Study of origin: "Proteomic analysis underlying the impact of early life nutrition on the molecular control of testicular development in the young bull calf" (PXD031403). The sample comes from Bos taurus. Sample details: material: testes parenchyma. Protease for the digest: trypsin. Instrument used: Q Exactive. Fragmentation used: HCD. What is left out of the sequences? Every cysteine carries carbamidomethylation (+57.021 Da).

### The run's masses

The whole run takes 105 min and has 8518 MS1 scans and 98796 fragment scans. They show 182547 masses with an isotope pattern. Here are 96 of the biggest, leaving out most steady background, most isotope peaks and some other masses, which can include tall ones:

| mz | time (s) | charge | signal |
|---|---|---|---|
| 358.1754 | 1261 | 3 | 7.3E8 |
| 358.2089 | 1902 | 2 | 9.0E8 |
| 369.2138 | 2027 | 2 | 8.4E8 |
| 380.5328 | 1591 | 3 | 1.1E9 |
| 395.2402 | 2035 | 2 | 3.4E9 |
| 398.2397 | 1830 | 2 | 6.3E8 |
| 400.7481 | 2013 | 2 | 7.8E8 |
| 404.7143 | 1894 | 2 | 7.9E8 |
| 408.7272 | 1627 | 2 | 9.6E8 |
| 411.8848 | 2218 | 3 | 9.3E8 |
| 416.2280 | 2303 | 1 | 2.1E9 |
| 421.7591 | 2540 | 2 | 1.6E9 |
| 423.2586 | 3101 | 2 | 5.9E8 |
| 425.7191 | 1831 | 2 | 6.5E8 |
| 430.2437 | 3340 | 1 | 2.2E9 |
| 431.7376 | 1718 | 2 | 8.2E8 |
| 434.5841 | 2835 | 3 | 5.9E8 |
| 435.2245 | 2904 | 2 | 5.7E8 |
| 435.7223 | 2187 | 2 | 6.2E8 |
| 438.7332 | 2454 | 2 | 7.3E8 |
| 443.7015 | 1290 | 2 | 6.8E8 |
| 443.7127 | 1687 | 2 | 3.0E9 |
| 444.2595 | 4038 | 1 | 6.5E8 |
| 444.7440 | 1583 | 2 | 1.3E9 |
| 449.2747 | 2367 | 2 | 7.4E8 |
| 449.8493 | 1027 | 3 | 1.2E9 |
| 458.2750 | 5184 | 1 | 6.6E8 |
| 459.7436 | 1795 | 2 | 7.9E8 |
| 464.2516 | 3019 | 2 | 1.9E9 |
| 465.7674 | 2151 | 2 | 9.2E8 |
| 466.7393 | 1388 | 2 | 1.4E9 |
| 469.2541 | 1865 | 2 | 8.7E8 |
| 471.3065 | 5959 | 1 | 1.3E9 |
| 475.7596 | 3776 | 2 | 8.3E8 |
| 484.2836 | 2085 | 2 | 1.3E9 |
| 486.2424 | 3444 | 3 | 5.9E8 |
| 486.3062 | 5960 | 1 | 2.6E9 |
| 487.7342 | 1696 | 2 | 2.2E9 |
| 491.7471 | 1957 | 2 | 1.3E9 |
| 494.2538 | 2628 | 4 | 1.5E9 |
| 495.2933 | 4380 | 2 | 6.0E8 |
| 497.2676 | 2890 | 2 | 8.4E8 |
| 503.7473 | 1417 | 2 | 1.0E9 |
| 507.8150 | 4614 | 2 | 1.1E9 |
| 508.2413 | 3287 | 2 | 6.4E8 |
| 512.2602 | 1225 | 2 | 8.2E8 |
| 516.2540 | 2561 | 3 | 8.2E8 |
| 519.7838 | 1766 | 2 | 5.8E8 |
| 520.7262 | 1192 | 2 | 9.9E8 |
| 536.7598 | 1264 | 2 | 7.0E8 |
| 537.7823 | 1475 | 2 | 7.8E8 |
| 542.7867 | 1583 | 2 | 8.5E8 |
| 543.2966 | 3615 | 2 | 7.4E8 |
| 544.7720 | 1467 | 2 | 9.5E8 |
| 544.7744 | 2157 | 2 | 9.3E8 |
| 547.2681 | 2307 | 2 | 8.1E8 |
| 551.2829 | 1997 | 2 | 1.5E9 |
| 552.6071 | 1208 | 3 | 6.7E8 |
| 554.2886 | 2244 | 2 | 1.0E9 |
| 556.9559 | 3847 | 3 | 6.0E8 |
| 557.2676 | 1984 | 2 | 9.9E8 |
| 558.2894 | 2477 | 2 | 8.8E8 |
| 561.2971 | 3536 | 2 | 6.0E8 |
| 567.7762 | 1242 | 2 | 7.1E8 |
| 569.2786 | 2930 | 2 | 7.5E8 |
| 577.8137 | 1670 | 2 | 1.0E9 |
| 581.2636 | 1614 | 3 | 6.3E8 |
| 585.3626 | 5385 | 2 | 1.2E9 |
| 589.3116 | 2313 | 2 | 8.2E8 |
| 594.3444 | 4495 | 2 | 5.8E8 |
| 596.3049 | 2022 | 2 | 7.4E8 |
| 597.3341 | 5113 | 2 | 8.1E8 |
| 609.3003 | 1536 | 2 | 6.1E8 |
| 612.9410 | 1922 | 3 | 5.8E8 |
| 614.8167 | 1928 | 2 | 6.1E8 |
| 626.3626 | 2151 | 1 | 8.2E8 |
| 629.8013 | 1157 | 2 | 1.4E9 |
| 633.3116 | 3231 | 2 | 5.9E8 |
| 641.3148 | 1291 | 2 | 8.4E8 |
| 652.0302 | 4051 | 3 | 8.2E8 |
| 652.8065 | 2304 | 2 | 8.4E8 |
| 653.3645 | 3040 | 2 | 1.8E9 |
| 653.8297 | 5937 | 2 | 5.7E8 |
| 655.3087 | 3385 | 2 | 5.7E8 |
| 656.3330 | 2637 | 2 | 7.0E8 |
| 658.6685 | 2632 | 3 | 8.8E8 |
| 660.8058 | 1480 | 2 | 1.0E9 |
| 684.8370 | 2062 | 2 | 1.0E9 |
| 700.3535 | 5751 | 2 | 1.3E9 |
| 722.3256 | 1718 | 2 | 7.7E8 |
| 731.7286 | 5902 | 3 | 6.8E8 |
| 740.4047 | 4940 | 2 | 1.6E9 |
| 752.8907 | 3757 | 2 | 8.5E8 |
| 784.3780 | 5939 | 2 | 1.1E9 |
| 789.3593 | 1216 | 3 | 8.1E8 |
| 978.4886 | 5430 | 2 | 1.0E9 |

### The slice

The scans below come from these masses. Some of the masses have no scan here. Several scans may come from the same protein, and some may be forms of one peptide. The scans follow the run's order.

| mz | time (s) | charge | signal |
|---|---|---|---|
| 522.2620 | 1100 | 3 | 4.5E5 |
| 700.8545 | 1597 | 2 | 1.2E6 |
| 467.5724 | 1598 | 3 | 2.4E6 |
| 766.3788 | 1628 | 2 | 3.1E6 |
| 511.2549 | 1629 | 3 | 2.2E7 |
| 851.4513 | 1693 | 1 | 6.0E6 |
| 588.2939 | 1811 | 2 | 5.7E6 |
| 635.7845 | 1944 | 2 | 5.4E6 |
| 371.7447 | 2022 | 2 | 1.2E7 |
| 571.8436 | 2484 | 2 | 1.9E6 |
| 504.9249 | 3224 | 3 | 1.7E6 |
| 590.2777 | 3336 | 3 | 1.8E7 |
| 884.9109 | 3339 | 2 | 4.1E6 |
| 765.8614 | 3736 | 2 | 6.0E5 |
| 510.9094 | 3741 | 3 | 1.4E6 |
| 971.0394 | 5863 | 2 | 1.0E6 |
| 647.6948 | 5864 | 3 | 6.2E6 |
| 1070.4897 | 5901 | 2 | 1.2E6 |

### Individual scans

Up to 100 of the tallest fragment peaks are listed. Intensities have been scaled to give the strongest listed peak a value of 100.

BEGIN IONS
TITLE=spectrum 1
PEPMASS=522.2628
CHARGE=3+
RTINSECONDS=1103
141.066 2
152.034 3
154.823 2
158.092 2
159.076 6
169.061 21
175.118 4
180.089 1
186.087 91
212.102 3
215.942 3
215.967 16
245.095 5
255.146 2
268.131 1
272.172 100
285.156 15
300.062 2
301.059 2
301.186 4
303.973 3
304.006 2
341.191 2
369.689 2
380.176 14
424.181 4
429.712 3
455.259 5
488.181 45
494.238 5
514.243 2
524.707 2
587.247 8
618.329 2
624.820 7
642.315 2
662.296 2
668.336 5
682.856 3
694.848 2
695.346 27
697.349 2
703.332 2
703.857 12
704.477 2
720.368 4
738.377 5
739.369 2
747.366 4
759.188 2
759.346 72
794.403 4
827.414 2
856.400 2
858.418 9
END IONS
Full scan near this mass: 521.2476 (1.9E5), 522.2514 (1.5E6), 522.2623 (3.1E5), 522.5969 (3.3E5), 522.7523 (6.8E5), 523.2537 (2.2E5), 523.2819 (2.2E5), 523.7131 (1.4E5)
Ion assignments:
  695.35 y14-NH3^2
  703.86 y14^2
  624.82 y12^2
  159.08 b2
  455.26 y5
  668.34 y13^2
  738.38 y8
  747.37 y15^2
  720.37 y8-H2O
  301.19 y3
  212.10 b3-H2O
  369.69 y8^2
  694.85 y14-H2O^2
  141.07 b2-H2O
Matches:
* ASASPRQEPGEPGGPK | very likely
From: Jupiter microtubule associated homolog 2 (JPT2, A0A3Q1N1K0)

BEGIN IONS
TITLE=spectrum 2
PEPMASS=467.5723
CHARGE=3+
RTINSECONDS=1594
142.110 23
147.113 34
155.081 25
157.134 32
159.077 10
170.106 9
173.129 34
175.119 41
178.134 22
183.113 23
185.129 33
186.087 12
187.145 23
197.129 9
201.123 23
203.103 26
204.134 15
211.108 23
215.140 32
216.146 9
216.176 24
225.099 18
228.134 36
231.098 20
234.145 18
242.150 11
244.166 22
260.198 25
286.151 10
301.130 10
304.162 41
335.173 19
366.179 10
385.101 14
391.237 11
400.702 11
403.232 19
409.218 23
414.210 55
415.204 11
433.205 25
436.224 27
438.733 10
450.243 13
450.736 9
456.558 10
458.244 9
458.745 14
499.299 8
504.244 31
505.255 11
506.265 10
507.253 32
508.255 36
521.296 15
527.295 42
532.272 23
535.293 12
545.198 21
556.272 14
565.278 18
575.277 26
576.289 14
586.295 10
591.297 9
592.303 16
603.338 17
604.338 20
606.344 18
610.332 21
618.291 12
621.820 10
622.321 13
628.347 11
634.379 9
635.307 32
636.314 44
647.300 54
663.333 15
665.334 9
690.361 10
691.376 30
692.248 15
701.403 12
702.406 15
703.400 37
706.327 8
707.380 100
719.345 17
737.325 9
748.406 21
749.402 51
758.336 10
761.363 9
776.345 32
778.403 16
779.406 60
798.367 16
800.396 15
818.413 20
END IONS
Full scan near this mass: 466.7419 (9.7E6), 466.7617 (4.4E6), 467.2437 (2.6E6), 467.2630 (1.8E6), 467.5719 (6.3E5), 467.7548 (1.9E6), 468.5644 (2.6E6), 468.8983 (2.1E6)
Ion assignments:
  147.11 y1
  575.28 b12-H2O^2
  203.10 y4-NH3^2
  244.17 a3
  565.28 y11^2
  234.15 y2
  800.40 y8
  663.33 y7
  556.27 y11-H2O^2
  622.32 y12^2 iso1
  400.70 y8^2
  159.08 b2
  621.82 y12^2
  665.33 y13^2
Matches:
* ASIESLHSGPSTSK | very likely
From: Zinc finger protein 280C (ZNF280C, F1N3D2)

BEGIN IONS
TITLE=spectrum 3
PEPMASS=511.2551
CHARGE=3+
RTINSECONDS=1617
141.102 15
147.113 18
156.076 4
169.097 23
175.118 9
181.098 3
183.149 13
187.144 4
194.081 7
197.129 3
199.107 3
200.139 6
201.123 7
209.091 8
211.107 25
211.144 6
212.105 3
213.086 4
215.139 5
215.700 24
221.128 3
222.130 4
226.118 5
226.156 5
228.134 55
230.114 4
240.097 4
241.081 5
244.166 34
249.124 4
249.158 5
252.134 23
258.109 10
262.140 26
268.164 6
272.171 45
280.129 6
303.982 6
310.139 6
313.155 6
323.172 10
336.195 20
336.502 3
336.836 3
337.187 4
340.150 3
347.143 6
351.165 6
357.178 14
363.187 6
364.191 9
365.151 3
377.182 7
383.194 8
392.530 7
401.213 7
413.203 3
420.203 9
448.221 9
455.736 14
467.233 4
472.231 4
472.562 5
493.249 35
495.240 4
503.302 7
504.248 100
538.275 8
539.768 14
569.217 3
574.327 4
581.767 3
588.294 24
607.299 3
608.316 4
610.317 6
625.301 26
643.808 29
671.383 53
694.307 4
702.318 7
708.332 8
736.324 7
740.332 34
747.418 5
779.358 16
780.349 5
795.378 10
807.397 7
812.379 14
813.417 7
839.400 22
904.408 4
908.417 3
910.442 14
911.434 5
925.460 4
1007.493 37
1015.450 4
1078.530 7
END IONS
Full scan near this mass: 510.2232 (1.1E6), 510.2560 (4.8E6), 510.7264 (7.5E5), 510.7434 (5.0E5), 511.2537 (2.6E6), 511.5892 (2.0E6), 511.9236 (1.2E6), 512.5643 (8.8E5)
Ion assignments:
  504.25 y9^2
  228.13 b2
  272.17 y2
  1007.49 y9
  740.33 y6
  643.81 y12-H2O^2
  625.30 y5
  211.11 b2-NH3
  588.29 y11^2
  169.10 int(PA)
  839.40 y7
  141.10 int(PA-CO)
  539.77 y10^2
  910.44 y8
  357.18 b3
  258.11 int(QE)
  420.20 y7^2
  175.12 y1
  383.19 int(PAVD)
  538.28 y4
  708.33 y13-NH3^2
  1078.53 y10
  392.53 y11^3
  401.21 y3
  268.16 int(PAV)
  200.14 a2
  313.16 y5^2
  337.19 int(PAPA)
  240.10 int(QE-H2O)
  495.24 y9-H2O^2
  230.11 int(QE-CO)
  607.30 y5-H2O
  340.15 b3-NH3
Matches:
* VQEPAPAVDSHEPR | near certain
From: Jupiter microtubule associated homolog 2 (JPT2, A0A3Q1N1K0)

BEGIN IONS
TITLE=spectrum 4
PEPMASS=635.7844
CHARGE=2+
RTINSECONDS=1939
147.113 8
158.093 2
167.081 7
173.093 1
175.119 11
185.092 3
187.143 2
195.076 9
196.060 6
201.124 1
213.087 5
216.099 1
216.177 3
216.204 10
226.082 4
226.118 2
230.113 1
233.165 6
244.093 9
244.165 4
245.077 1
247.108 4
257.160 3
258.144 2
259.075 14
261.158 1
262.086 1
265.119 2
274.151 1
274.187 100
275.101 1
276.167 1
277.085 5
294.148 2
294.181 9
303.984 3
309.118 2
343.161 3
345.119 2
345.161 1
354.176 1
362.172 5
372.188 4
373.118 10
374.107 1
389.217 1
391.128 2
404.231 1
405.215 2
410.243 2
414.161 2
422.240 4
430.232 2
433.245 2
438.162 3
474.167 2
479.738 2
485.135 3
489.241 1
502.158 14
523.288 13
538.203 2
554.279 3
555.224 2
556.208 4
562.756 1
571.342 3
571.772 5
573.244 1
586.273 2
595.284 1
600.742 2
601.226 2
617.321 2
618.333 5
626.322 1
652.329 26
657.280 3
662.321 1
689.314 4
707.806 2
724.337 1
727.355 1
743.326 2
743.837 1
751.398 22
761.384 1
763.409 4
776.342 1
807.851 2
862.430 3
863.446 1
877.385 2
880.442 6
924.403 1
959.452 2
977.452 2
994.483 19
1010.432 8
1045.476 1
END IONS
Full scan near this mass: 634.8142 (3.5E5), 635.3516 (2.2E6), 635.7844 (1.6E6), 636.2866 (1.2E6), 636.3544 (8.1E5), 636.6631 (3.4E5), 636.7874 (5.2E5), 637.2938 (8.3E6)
Ion assignments:
  652.33 y5
  751.40 y6
  994.48 y8
  502.16 b4-H2O
  259.08 b2-H2O
  523.29 y4
  373.12 b3-H2O
  294.18 y2
  147.11 y1
  880.44 y7
  213.09 b2-CH4SO
  277.09 b2
  422.24 y3
  862.43 y7-H2O
  343.16 int(NEV)
  405.22 y3-NH3
  601.23 b5-H2O
  977.45 y8-NH3
  391.13 b3
  404.23 y3-H2O
  562.76 y9-NH3^2
Matches:
* EM(ox)NEVETQFK | near certain
From: Aminopeptidase (ERAP1, A0AAA9S835)

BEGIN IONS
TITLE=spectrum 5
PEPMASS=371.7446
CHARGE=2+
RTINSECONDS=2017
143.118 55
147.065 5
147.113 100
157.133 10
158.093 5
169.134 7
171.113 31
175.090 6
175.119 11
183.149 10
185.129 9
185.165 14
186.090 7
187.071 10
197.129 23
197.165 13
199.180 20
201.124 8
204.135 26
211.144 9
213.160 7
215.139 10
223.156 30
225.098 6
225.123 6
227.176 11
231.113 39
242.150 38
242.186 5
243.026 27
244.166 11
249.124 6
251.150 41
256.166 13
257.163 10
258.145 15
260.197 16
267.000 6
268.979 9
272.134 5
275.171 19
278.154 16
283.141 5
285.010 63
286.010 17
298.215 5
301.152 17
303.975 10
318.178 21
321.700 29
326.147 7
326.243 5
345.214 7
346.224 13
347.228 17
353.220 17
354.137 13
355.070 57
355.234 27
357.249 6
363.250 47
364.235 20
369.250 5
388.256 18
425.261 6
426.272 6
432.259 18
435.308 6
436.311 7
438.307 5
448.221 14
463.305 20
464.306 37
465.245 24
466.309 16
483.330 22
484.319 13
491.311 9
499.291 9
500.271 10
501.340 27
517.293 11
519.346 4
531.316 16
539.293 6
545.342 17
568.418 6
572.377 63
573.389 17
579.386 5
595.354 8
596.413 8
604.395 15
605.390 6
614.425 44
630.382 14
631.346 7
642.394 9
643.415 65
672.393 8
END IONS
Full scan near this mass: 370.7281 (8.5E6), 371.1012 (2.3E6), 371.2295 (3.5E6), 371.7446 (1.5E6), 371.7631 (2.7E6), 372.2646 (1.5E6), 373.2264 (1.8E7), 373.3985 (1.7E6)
Ion assignments:
  147.11 y1
  643.42 y6
  572.38 y5
  143.12 a2
  242.15 b3
  171.11 b2
  355.23 b4
  501.34 y4
  483.33 y4-H2O
  275.17 y2
  388.26 y3
  258.15 y2-NH3
  256.17 int(AAL)
  257.16 y2-H2O
  426.27 int(ALLQ)
  369.25 int(AALL)
  298.22 int(ALL)
Matches:
* VAALLQK | near certain
From: Bleomycin hydrolase (BLMH, A0AAA9S1Z8)

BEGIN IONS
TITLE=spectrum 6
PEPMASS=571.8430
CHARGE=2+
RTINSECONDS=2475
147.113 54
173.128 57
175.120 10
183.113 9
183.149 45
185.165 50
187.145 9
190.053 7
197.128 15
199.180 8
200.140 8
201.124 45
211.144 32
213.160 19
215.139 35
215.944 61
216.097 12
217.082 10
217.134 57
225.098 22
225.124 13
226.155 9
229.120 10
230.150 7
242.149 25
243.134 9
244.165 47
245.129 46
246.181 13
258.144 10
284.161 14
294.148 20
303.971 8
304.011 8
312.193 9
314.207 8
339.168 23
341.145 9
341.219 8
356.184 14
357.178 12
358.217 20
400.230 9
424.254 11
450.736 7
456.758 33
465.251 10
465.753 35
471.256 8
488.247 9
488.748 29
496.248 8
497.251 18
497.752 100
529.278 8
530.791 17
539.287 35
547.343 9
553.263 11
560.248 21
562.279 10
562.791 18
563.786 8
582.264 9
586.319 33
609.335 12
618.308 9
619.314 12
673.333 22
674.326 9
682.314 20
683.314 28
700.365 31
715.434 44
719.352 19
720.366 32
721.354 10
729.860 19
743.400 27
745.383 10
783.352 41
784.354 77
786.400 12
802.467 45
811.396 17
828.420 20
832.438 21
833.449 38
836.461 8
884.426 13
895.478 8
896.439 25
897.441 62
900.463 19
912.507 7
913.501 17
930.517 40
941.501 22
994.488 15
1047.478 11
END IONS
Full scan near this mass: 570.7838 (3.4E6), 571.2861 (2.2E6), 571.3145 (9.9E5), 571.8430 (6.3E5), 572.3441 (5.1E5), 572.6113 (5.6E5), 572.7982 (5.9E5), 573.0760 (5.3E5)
Ion assignments:
  147.11 y1
  185.17 a2
  802.47 y8
  715.43 y7
  930.52 y9
  456.76 y9-H2O^2
  358.22 y7^2
  213.16 b2
  913.50 y9-NH3
  246.18 y2
  547.34 y5
  341.22 b3
  912.51 y9-H2O
Matches:
* VLQSPATTVVK | near certain
From: Polyribonucleotide nucleotidyltransferase 1, mitochondrial (PNPT1, A0AAA9T7E7)
Probably co-isolated: SLLQNPQDVK, charge 2, m/z 571.31; its peaks: b2 201.12, b3 314.21, y5 586.32, y6 700.37, y7 828.42, y8 941.50

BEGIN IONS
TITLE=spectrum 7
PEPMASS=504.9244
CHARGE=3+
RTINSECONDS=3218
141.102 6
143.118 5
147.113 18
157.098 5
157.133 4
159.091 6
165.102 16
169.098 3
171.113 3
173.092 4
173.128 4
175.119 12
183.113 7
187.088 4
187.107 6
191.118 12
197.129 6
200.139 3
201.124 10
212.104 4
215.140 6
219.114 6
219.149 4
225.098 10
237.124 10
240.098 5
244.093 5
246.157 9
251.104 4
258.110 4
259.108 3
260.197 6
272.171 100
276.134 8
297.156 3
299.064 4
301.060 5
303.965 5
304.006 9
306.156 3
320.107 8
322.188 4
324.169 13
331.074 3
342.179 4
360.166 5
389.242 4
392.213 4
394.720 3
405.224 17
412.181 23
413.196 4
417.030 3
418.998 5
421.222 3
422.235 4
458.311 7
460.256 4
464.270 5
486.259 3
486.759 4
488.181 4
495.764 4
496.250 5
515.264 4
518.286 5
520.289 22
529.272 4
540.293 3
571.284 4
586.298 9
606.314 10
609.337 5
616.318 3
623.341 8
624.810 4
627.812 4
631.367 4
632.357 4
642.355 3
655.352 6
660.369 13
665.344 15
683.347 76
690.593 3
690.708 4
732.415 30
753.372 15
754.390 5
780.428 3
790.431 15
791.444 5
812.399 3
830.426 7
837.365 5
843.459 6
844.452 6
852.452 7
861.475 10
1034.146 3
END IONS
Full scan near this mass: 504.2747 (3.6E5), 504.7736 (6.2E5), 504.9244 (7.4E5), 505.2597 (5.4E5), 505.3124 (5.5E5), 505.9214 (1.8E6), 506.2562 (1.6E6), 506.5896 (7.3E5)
Ion assignments:
  272.17 y2
  683.35 b6
  412.18 int(PAQD)
  520.29 b5
  665.34 b6-H2O
  324.17 b3
  175.12 y1
  225.10 b2
  586.30 y5
  830.43 b7
  342.18 b6^2
  515.26 y4
  297.16 int(PAQ)
  812.40 b7-H2O
  421.22 b4
  306.16 b3-H2O
Matches:
* HSVPVYFPAQDPR | near certain
From: ARSB protein (ARSB, A6QLZ3)

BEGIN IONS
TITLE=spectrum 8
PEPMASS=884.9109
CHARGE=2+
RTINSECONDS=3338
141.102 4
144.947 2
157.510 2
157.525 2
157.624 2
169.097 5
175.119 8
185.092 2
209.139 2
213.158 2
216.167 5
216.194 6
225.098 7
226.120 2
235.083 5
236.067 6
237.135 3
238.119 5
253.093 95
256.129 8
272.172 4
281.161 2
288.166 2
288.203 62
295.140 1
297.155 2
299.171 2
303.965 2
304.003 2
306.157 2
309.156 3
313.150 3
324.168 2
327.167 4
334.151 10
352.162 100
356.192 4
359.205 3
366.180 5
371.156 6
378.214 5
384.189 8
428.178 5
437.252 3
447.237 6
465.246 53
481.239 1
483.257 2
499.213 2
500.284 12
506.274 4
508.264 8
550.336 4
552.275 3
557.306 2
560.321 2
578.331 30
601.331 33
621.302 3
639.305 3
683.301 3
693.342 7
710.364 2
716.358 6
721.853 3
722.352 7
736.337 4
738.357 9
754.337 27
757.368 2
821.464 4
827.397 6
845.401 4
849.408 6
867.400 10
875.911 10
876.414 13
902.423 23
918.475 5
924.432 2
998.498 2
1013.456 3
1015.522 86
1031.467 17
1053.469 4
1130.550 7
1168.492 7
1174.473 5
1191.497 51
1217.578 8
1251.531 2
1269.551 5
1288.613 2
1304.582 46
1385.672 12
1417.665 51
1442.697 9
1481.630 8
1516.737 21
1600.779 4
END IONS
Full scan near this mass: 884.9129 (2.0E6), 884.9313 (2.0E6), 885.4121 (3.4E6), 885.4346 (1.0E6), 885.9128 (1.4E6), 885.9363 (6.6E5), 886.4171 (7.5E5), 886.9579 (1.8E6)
Ion assignments:
  352.16 b3
  253.09 b2
  288.20 y2
  465.25 b4
  1191.50 y10
  1417.67 y12
  1304.58 y11
  601.33 y5
  578.33 b5
  902.42 y8
  1516.74 y13
  1031.47 y9
  876.41 precursor-H2O^2 iso1
  500.28 y4
  875.91 precursor-H2O^2
  867.40 b7
  334.15 b3-H2O
  738.36 b6
  1481.63 b13
  175.12 y1
  1168.49 b10
  225.10 a2
  827.40 y14^2
  447.24 b4-H2O
  716.36 y6
  1174.47 y10-NH3
  1269.55 b11
  235.08 b2-H2O
  1053.47 b9
  845.40 y7
  550.34 a5
  437.25 a4
  1013.46 y9-H2O
  237.14 int(HV)
  924.43 b8
  324.17 a3
  1251.53 b11-H2O
  560.32 b5-H2O
  710.36 a6
  483.26 y4-NH3
  209.14 int(HV-CO)
  213.16 int(VL)
Matches:
* DHVLLCEGEDTPDLR | near certain
From: Jupiter microtubule associated homolog 2 (JPT2, A0A3Q1N1K0)
Probably co-isolated: APSAGPASDPPVSEFSPR, charge 2, m/z 884.93; its peaks: b2 169.10, b3 256.13, y2 272.17, b4 327.17, y3 359.21, b5 384.19, b6 481.24, y4 506.27, b7 552.28, y6 722.35, b9 754.34, y8 918.48, y9 1015.52, y10 1130.55, y11 1217.58, y12 1288.61, y13 1385.67, y14 1442.70

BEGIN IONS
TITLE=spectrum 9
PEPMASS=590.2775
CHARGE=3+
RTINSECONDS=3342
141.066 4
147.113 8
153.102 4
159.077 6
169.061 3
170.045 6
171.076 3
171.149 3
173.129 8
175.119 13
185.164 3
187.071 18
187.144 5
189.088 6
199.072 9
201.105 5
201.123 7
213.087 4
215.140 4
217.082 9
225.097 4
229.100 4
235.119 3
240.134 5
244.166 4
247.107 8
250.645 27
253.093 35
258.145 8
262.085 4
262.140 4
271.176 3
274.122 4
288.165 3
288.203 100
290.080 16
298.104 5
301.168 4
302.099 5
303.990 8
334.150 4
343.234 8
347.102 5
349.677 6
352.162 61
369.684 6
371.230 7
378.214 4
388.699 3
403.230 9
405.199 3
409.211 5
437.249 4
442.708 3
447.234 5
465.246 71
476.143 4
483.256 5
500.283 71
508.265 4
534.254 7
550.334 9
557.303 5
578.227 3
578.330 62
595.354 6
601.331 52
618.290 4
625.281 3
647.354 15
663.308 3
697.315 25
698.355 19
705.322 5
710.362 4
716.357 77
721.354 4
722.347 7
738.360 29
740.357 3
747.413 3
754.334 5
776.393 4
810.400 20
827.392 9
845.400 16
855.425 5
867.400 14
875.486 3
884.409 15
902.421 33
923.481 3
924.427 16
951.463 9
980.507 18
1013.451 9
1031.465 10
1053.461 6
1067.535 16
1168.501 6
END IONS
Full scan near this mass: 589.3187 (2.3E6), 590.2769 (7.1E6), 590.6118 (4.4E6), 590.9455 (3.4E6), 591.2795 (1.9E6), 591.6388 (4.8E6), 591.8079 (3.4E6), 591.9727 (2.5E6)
Same neutral mass as scan 8, at another charge and at about the same time. Recurring here: that scan's y2, y4, y5, y6, y7, y8, y9 and y14^2.
Ion assignments:
  288.20 y2
  716.36 y6
  500.28 y4
  465.25 b4
  578.33 b5
  352.16 b3
  601.33 y5
  253.09 b2
  902.42 y8
  738.36 b6
  250.65 y4^2
  187.07 int(EG)
  924.43 b8
  845.40 y7
  290.08 int(CE)
  884.41 y8-H2O
  867.40 b7
  175.12 y1
  1031.47 y9
  199.07 int(DT-H2O)
  550.33 a5
  827.39 y14^2
  403.23 y3
  217.08 int(DT)
  1013.45 y9-H2O
  1168.50 b10
  369.68 b6^2
  189.09 int(DT-CO)
  159.08 int(EG-CO)
  1053.46 b9
  349.68 y6-H2O^2
  347.10 int(CEG)
  483.26 y4-NH3
  447.23 b4-H2O
  302.10 int(GED)
  710.36 a6
  225.10 a2
  274.12 int(LC)
  262.09 int(CE-CO)
  334.15 b3-H2O
  476.14 int(CEGE)
  213.09 int(PD)
  437.25 a4
  301.17 y5^2
  271.18 y2-NH3
  169.06 int(EG-H2O)
  442.71 y8-H2O^2
Matches:
* DHVLLCEGEDTPDLR | near certain
From: Jupiter microtubule associated homolog 2 (JPT2, A0A3Q1N1K0)
Probably co-isolated: ISGLIYEETR, charge 2, m/z 590.81; its peaks: b2 201.12, b3 258.15, b4 371.23, y4 534.25, y5 697.32, y6 810.40, y7 923.48, y8 980.51, y9 1067.54

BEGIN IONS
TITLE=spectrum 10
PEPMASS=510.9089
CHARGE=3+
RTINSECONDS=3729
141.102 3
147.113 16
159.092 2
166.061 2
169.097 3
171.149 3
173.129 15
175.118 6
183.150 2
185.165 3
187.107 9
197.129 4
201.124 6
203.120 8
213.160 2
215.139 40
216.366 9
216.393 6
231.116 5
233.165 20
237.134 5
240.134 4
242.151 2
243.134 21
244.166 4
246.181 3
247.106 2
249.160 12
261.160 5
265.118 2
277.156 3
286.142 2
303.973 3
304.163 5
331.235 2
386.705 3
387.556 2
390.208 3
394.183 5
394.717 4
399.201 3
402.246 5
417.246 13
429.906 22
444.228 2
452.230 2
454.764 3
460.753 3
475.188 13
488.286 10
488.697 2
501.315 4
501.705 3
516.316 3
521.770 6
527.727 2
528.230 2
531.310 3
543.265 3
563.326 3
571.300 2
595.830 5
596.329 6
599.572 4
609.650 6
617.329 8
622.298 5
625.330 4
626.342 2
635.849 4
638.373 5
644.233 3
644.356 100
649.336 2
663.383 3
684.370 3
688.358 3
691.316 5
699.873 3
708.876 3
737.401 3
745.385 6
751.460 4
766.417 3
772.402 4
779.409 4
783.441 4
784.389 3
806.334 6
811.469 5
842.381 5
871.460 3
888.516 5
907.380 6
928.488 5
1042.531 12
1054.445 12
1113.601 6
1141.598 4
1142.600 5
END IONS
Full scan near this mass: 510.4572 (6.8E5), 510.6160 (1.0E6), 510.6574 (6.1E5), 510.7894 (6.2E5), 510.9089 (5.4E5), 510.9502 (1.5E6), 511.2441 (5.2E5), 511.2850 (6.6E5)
Ion assignments:
  147.11 y1
  249.16 a2
  1054.45 y8
  907.38 y7
  806.33 y6
  691.32 y5
  277.16 b2
  399.20 y3
  528.23 y8^2 iso1
  527.73 y8^2
Matches:
* LYTVFTDYEHDK | very likely
From: Polyribonucleotide nucleotidyltransferase 1, mitochondrial (PNPT1, A0AAA9T7E7)

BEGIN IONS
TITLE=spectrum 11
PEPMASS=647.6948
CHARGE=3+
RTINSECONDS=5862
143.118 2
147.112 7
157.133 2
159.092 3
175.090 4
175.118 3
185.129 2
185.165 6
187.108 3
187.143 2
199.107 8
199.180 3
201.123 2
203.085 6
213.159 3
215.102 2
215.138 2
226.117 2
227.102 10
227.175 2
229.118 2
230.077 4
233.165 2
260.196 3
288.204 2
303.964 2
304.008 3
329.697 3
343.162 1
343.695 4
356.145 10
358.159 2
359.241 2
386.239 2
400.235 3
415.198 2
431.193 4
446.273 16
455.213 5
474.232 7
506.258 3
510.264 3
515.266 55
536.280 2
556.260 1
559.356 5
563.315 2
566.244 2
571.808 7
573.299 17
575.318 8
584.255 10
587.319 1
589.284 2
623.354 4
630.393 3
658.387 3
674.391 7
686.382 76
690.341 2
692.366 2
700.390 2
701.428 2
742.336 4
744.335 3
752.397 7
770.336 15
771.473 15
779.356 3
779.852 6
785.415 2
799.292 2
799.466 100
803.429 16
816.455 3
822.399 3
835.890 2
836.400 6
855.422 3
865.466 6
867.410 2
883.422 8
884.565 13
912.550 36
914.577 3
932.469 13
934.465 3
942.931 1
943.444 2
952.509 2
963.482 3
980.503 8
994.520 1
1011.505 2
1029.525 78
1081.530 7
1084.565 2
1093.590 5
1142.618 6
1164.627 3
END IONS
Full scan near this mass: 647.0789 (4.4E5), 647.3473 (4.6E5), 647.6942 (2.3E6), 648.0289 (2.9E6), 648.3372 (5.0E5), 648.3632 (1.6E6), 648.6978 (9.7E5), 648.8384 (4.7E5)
Ion assignments:
  799.47 b7
  1029.53 y8
  686.38 b6
  515.27 y8^2
  912.55 b8
  573.30 b5
  446.27 y3
  803.43 y6
  771.47 a7
  770.34 int(PEEVEW)
  932.47 y7
  356.15 int(PEE)
  227.10 int(PE)
  584.26 int(PEEVE)
  575.32 y4
  199.11 int(PE-CO)
  674.39 y5
  147.11 y1
  474.23 b4
  571.81 y9^2
  1142.62 y9
  185.17 int(VL-CO)
  455.21 int(PEEV)
  343.70 b6^2
  199.18 int(LI-CO)
  159.09 imm(W)
  260.20 y2
  187.11 int(DV-CO)
  400.24 b7^2
  506.26 y8-H2O^2
  658.39 a6
  213.16 int(VL)
  229.12 int(EV)
  227.18 int(LI)
  215.10 int(DV)
  785.42 y6-H2O
  201.12 int(EV-CO)
  415.20 int(VEW)
  1011.51 y8-H2O
  358.16 int(EEV)
Matches:
* TRTDVLILPEEVEWIK | near certain
From: Aminopeptidase (ERAP1, A0AAA9S835)

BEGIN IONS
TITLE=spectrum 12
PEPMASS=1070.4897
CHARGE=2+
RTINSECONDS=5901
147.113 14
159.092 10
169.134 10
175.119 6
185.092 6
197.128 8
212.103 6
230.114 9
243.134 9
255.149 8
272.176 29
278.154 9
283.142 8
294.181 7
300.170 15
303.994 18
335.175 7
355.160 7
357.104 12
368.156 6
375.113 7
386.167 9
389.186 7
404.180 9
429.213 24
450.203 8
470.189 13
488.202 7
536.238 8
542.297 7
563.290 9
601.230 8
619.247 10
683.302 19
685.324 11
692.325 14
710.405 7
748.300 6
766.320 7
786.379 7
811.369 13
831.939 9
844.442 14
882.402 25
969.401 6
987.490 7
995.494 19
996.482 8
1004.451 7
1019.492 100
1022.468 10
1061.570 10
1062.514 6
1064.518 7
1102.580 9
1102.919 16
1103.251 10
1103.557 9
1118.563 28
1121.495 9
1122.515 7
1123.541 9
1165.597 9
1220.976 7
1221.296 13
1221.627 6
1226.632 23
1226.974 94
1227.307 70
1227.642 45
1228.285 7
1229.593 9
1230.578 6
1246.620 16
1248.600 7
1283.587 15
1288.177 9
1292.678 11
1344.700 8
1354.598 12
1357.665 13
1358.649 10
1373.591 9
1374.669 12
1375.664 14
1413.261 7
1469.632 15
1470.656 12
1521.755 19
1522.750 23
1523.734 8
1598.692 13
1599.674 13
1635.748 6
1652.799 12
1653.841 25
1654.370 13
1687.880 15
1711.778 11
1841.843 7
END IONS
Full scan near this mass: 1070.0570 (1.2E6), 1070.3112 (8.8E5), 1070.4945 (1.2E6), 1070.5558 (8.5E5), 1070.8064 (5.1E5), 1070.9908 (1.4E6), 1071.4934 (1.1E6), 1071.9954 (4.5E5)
Ion assignments:
  272.18 a2
  882.40 y7
  429.21 b3
  683.30 y5
  995.49 y8
  1469.63 y12
  1283.59 y10
  300.17 b2
  147.11 y1
  1598.69 y13
  811.37 y6
  1354.60 y11
  1711.78 y14
  159.09 imm(W)
  278.15 y2
  1123.54 y9
  536.24 y4
  542.30 b4
  786.38 b6
  389.19 y3-H2O
Matches:
* WLELEDACQLAQFEEMK | near certain
From: Bis(5'-nucleosyl)-tetraphosphatase [asymmetrical] (NUDT2, Q29RJ1)

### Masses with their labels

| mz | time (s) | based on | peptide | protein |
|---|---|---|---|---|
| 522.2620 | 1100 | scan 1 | ASASPRQEPGEPGGPK | JPT2 |
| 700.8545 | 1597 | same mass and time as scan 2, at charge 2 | ASIESLHSGPSTSK | ZNF280C |
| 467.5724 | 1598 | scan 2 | ASIESLHSGPSTSK | ZNF280C |
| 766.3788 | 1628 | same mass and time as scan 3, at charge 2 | VQEPAPAVDSHEPR | JPT2 |
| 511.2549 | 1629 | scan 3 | VQEPAPAVDSHEPR | JPT2 |
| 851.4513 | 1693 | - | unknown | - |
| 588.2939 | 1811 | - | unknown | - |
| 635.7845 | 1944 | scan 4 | EM(ox)NEVETQFK | ERAP1 |
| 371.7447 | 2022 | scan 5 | VAALLQK | BLMH |
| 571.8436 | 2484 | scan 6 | VLQSPATTVVK | PNPT1 |
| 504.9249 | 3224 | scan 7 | HSVPVYFPAQDPR | ARSB |
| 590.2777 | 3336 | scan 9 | DHVLLCEGEDTPDLR | JPT2 |
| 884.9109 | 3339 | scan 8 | DHVLLCEGEDTPDLR | JPT2 |
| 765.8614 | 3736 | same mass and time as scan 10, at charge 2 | LYTVFTDYEHDK | PNPT1 |
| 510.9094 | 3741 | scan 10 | LYTVFTDYEHDK | PNPT1 |
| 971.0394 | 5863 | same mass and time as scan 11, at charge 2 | TRTDVLILPEEVEWIK | ERAP1 |
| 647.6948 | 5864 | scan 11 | TRTDVLILPEEVEWIK | ERAP1 |
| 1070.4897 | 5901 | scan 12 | WLELEDACQLAQFEEMK | NUDT2 |

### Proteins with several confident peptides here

- Scans 1, 3, 8 and 9: 3 peptides of Jupiter microtubule associated homolog 2 (JPT2, A0A3Q1N1K0). These scans cover residues 110-140 and 145-158 of its 208 residues.
- Scans 4 and 11: 2 peptides of Aminopeptidase (ERAP1, A0AAA9S835). These scans cover residues 595-610 and 702-711 of its 952 residues.
- Scans 6 and 10: 2 peptides of Polyribonucleotide nucleotidyltransferase 1, mitochondrial (PNPT1, A0AAA9T7E7). These scans cover residues 282-293 and 738-748 of its 770 residues.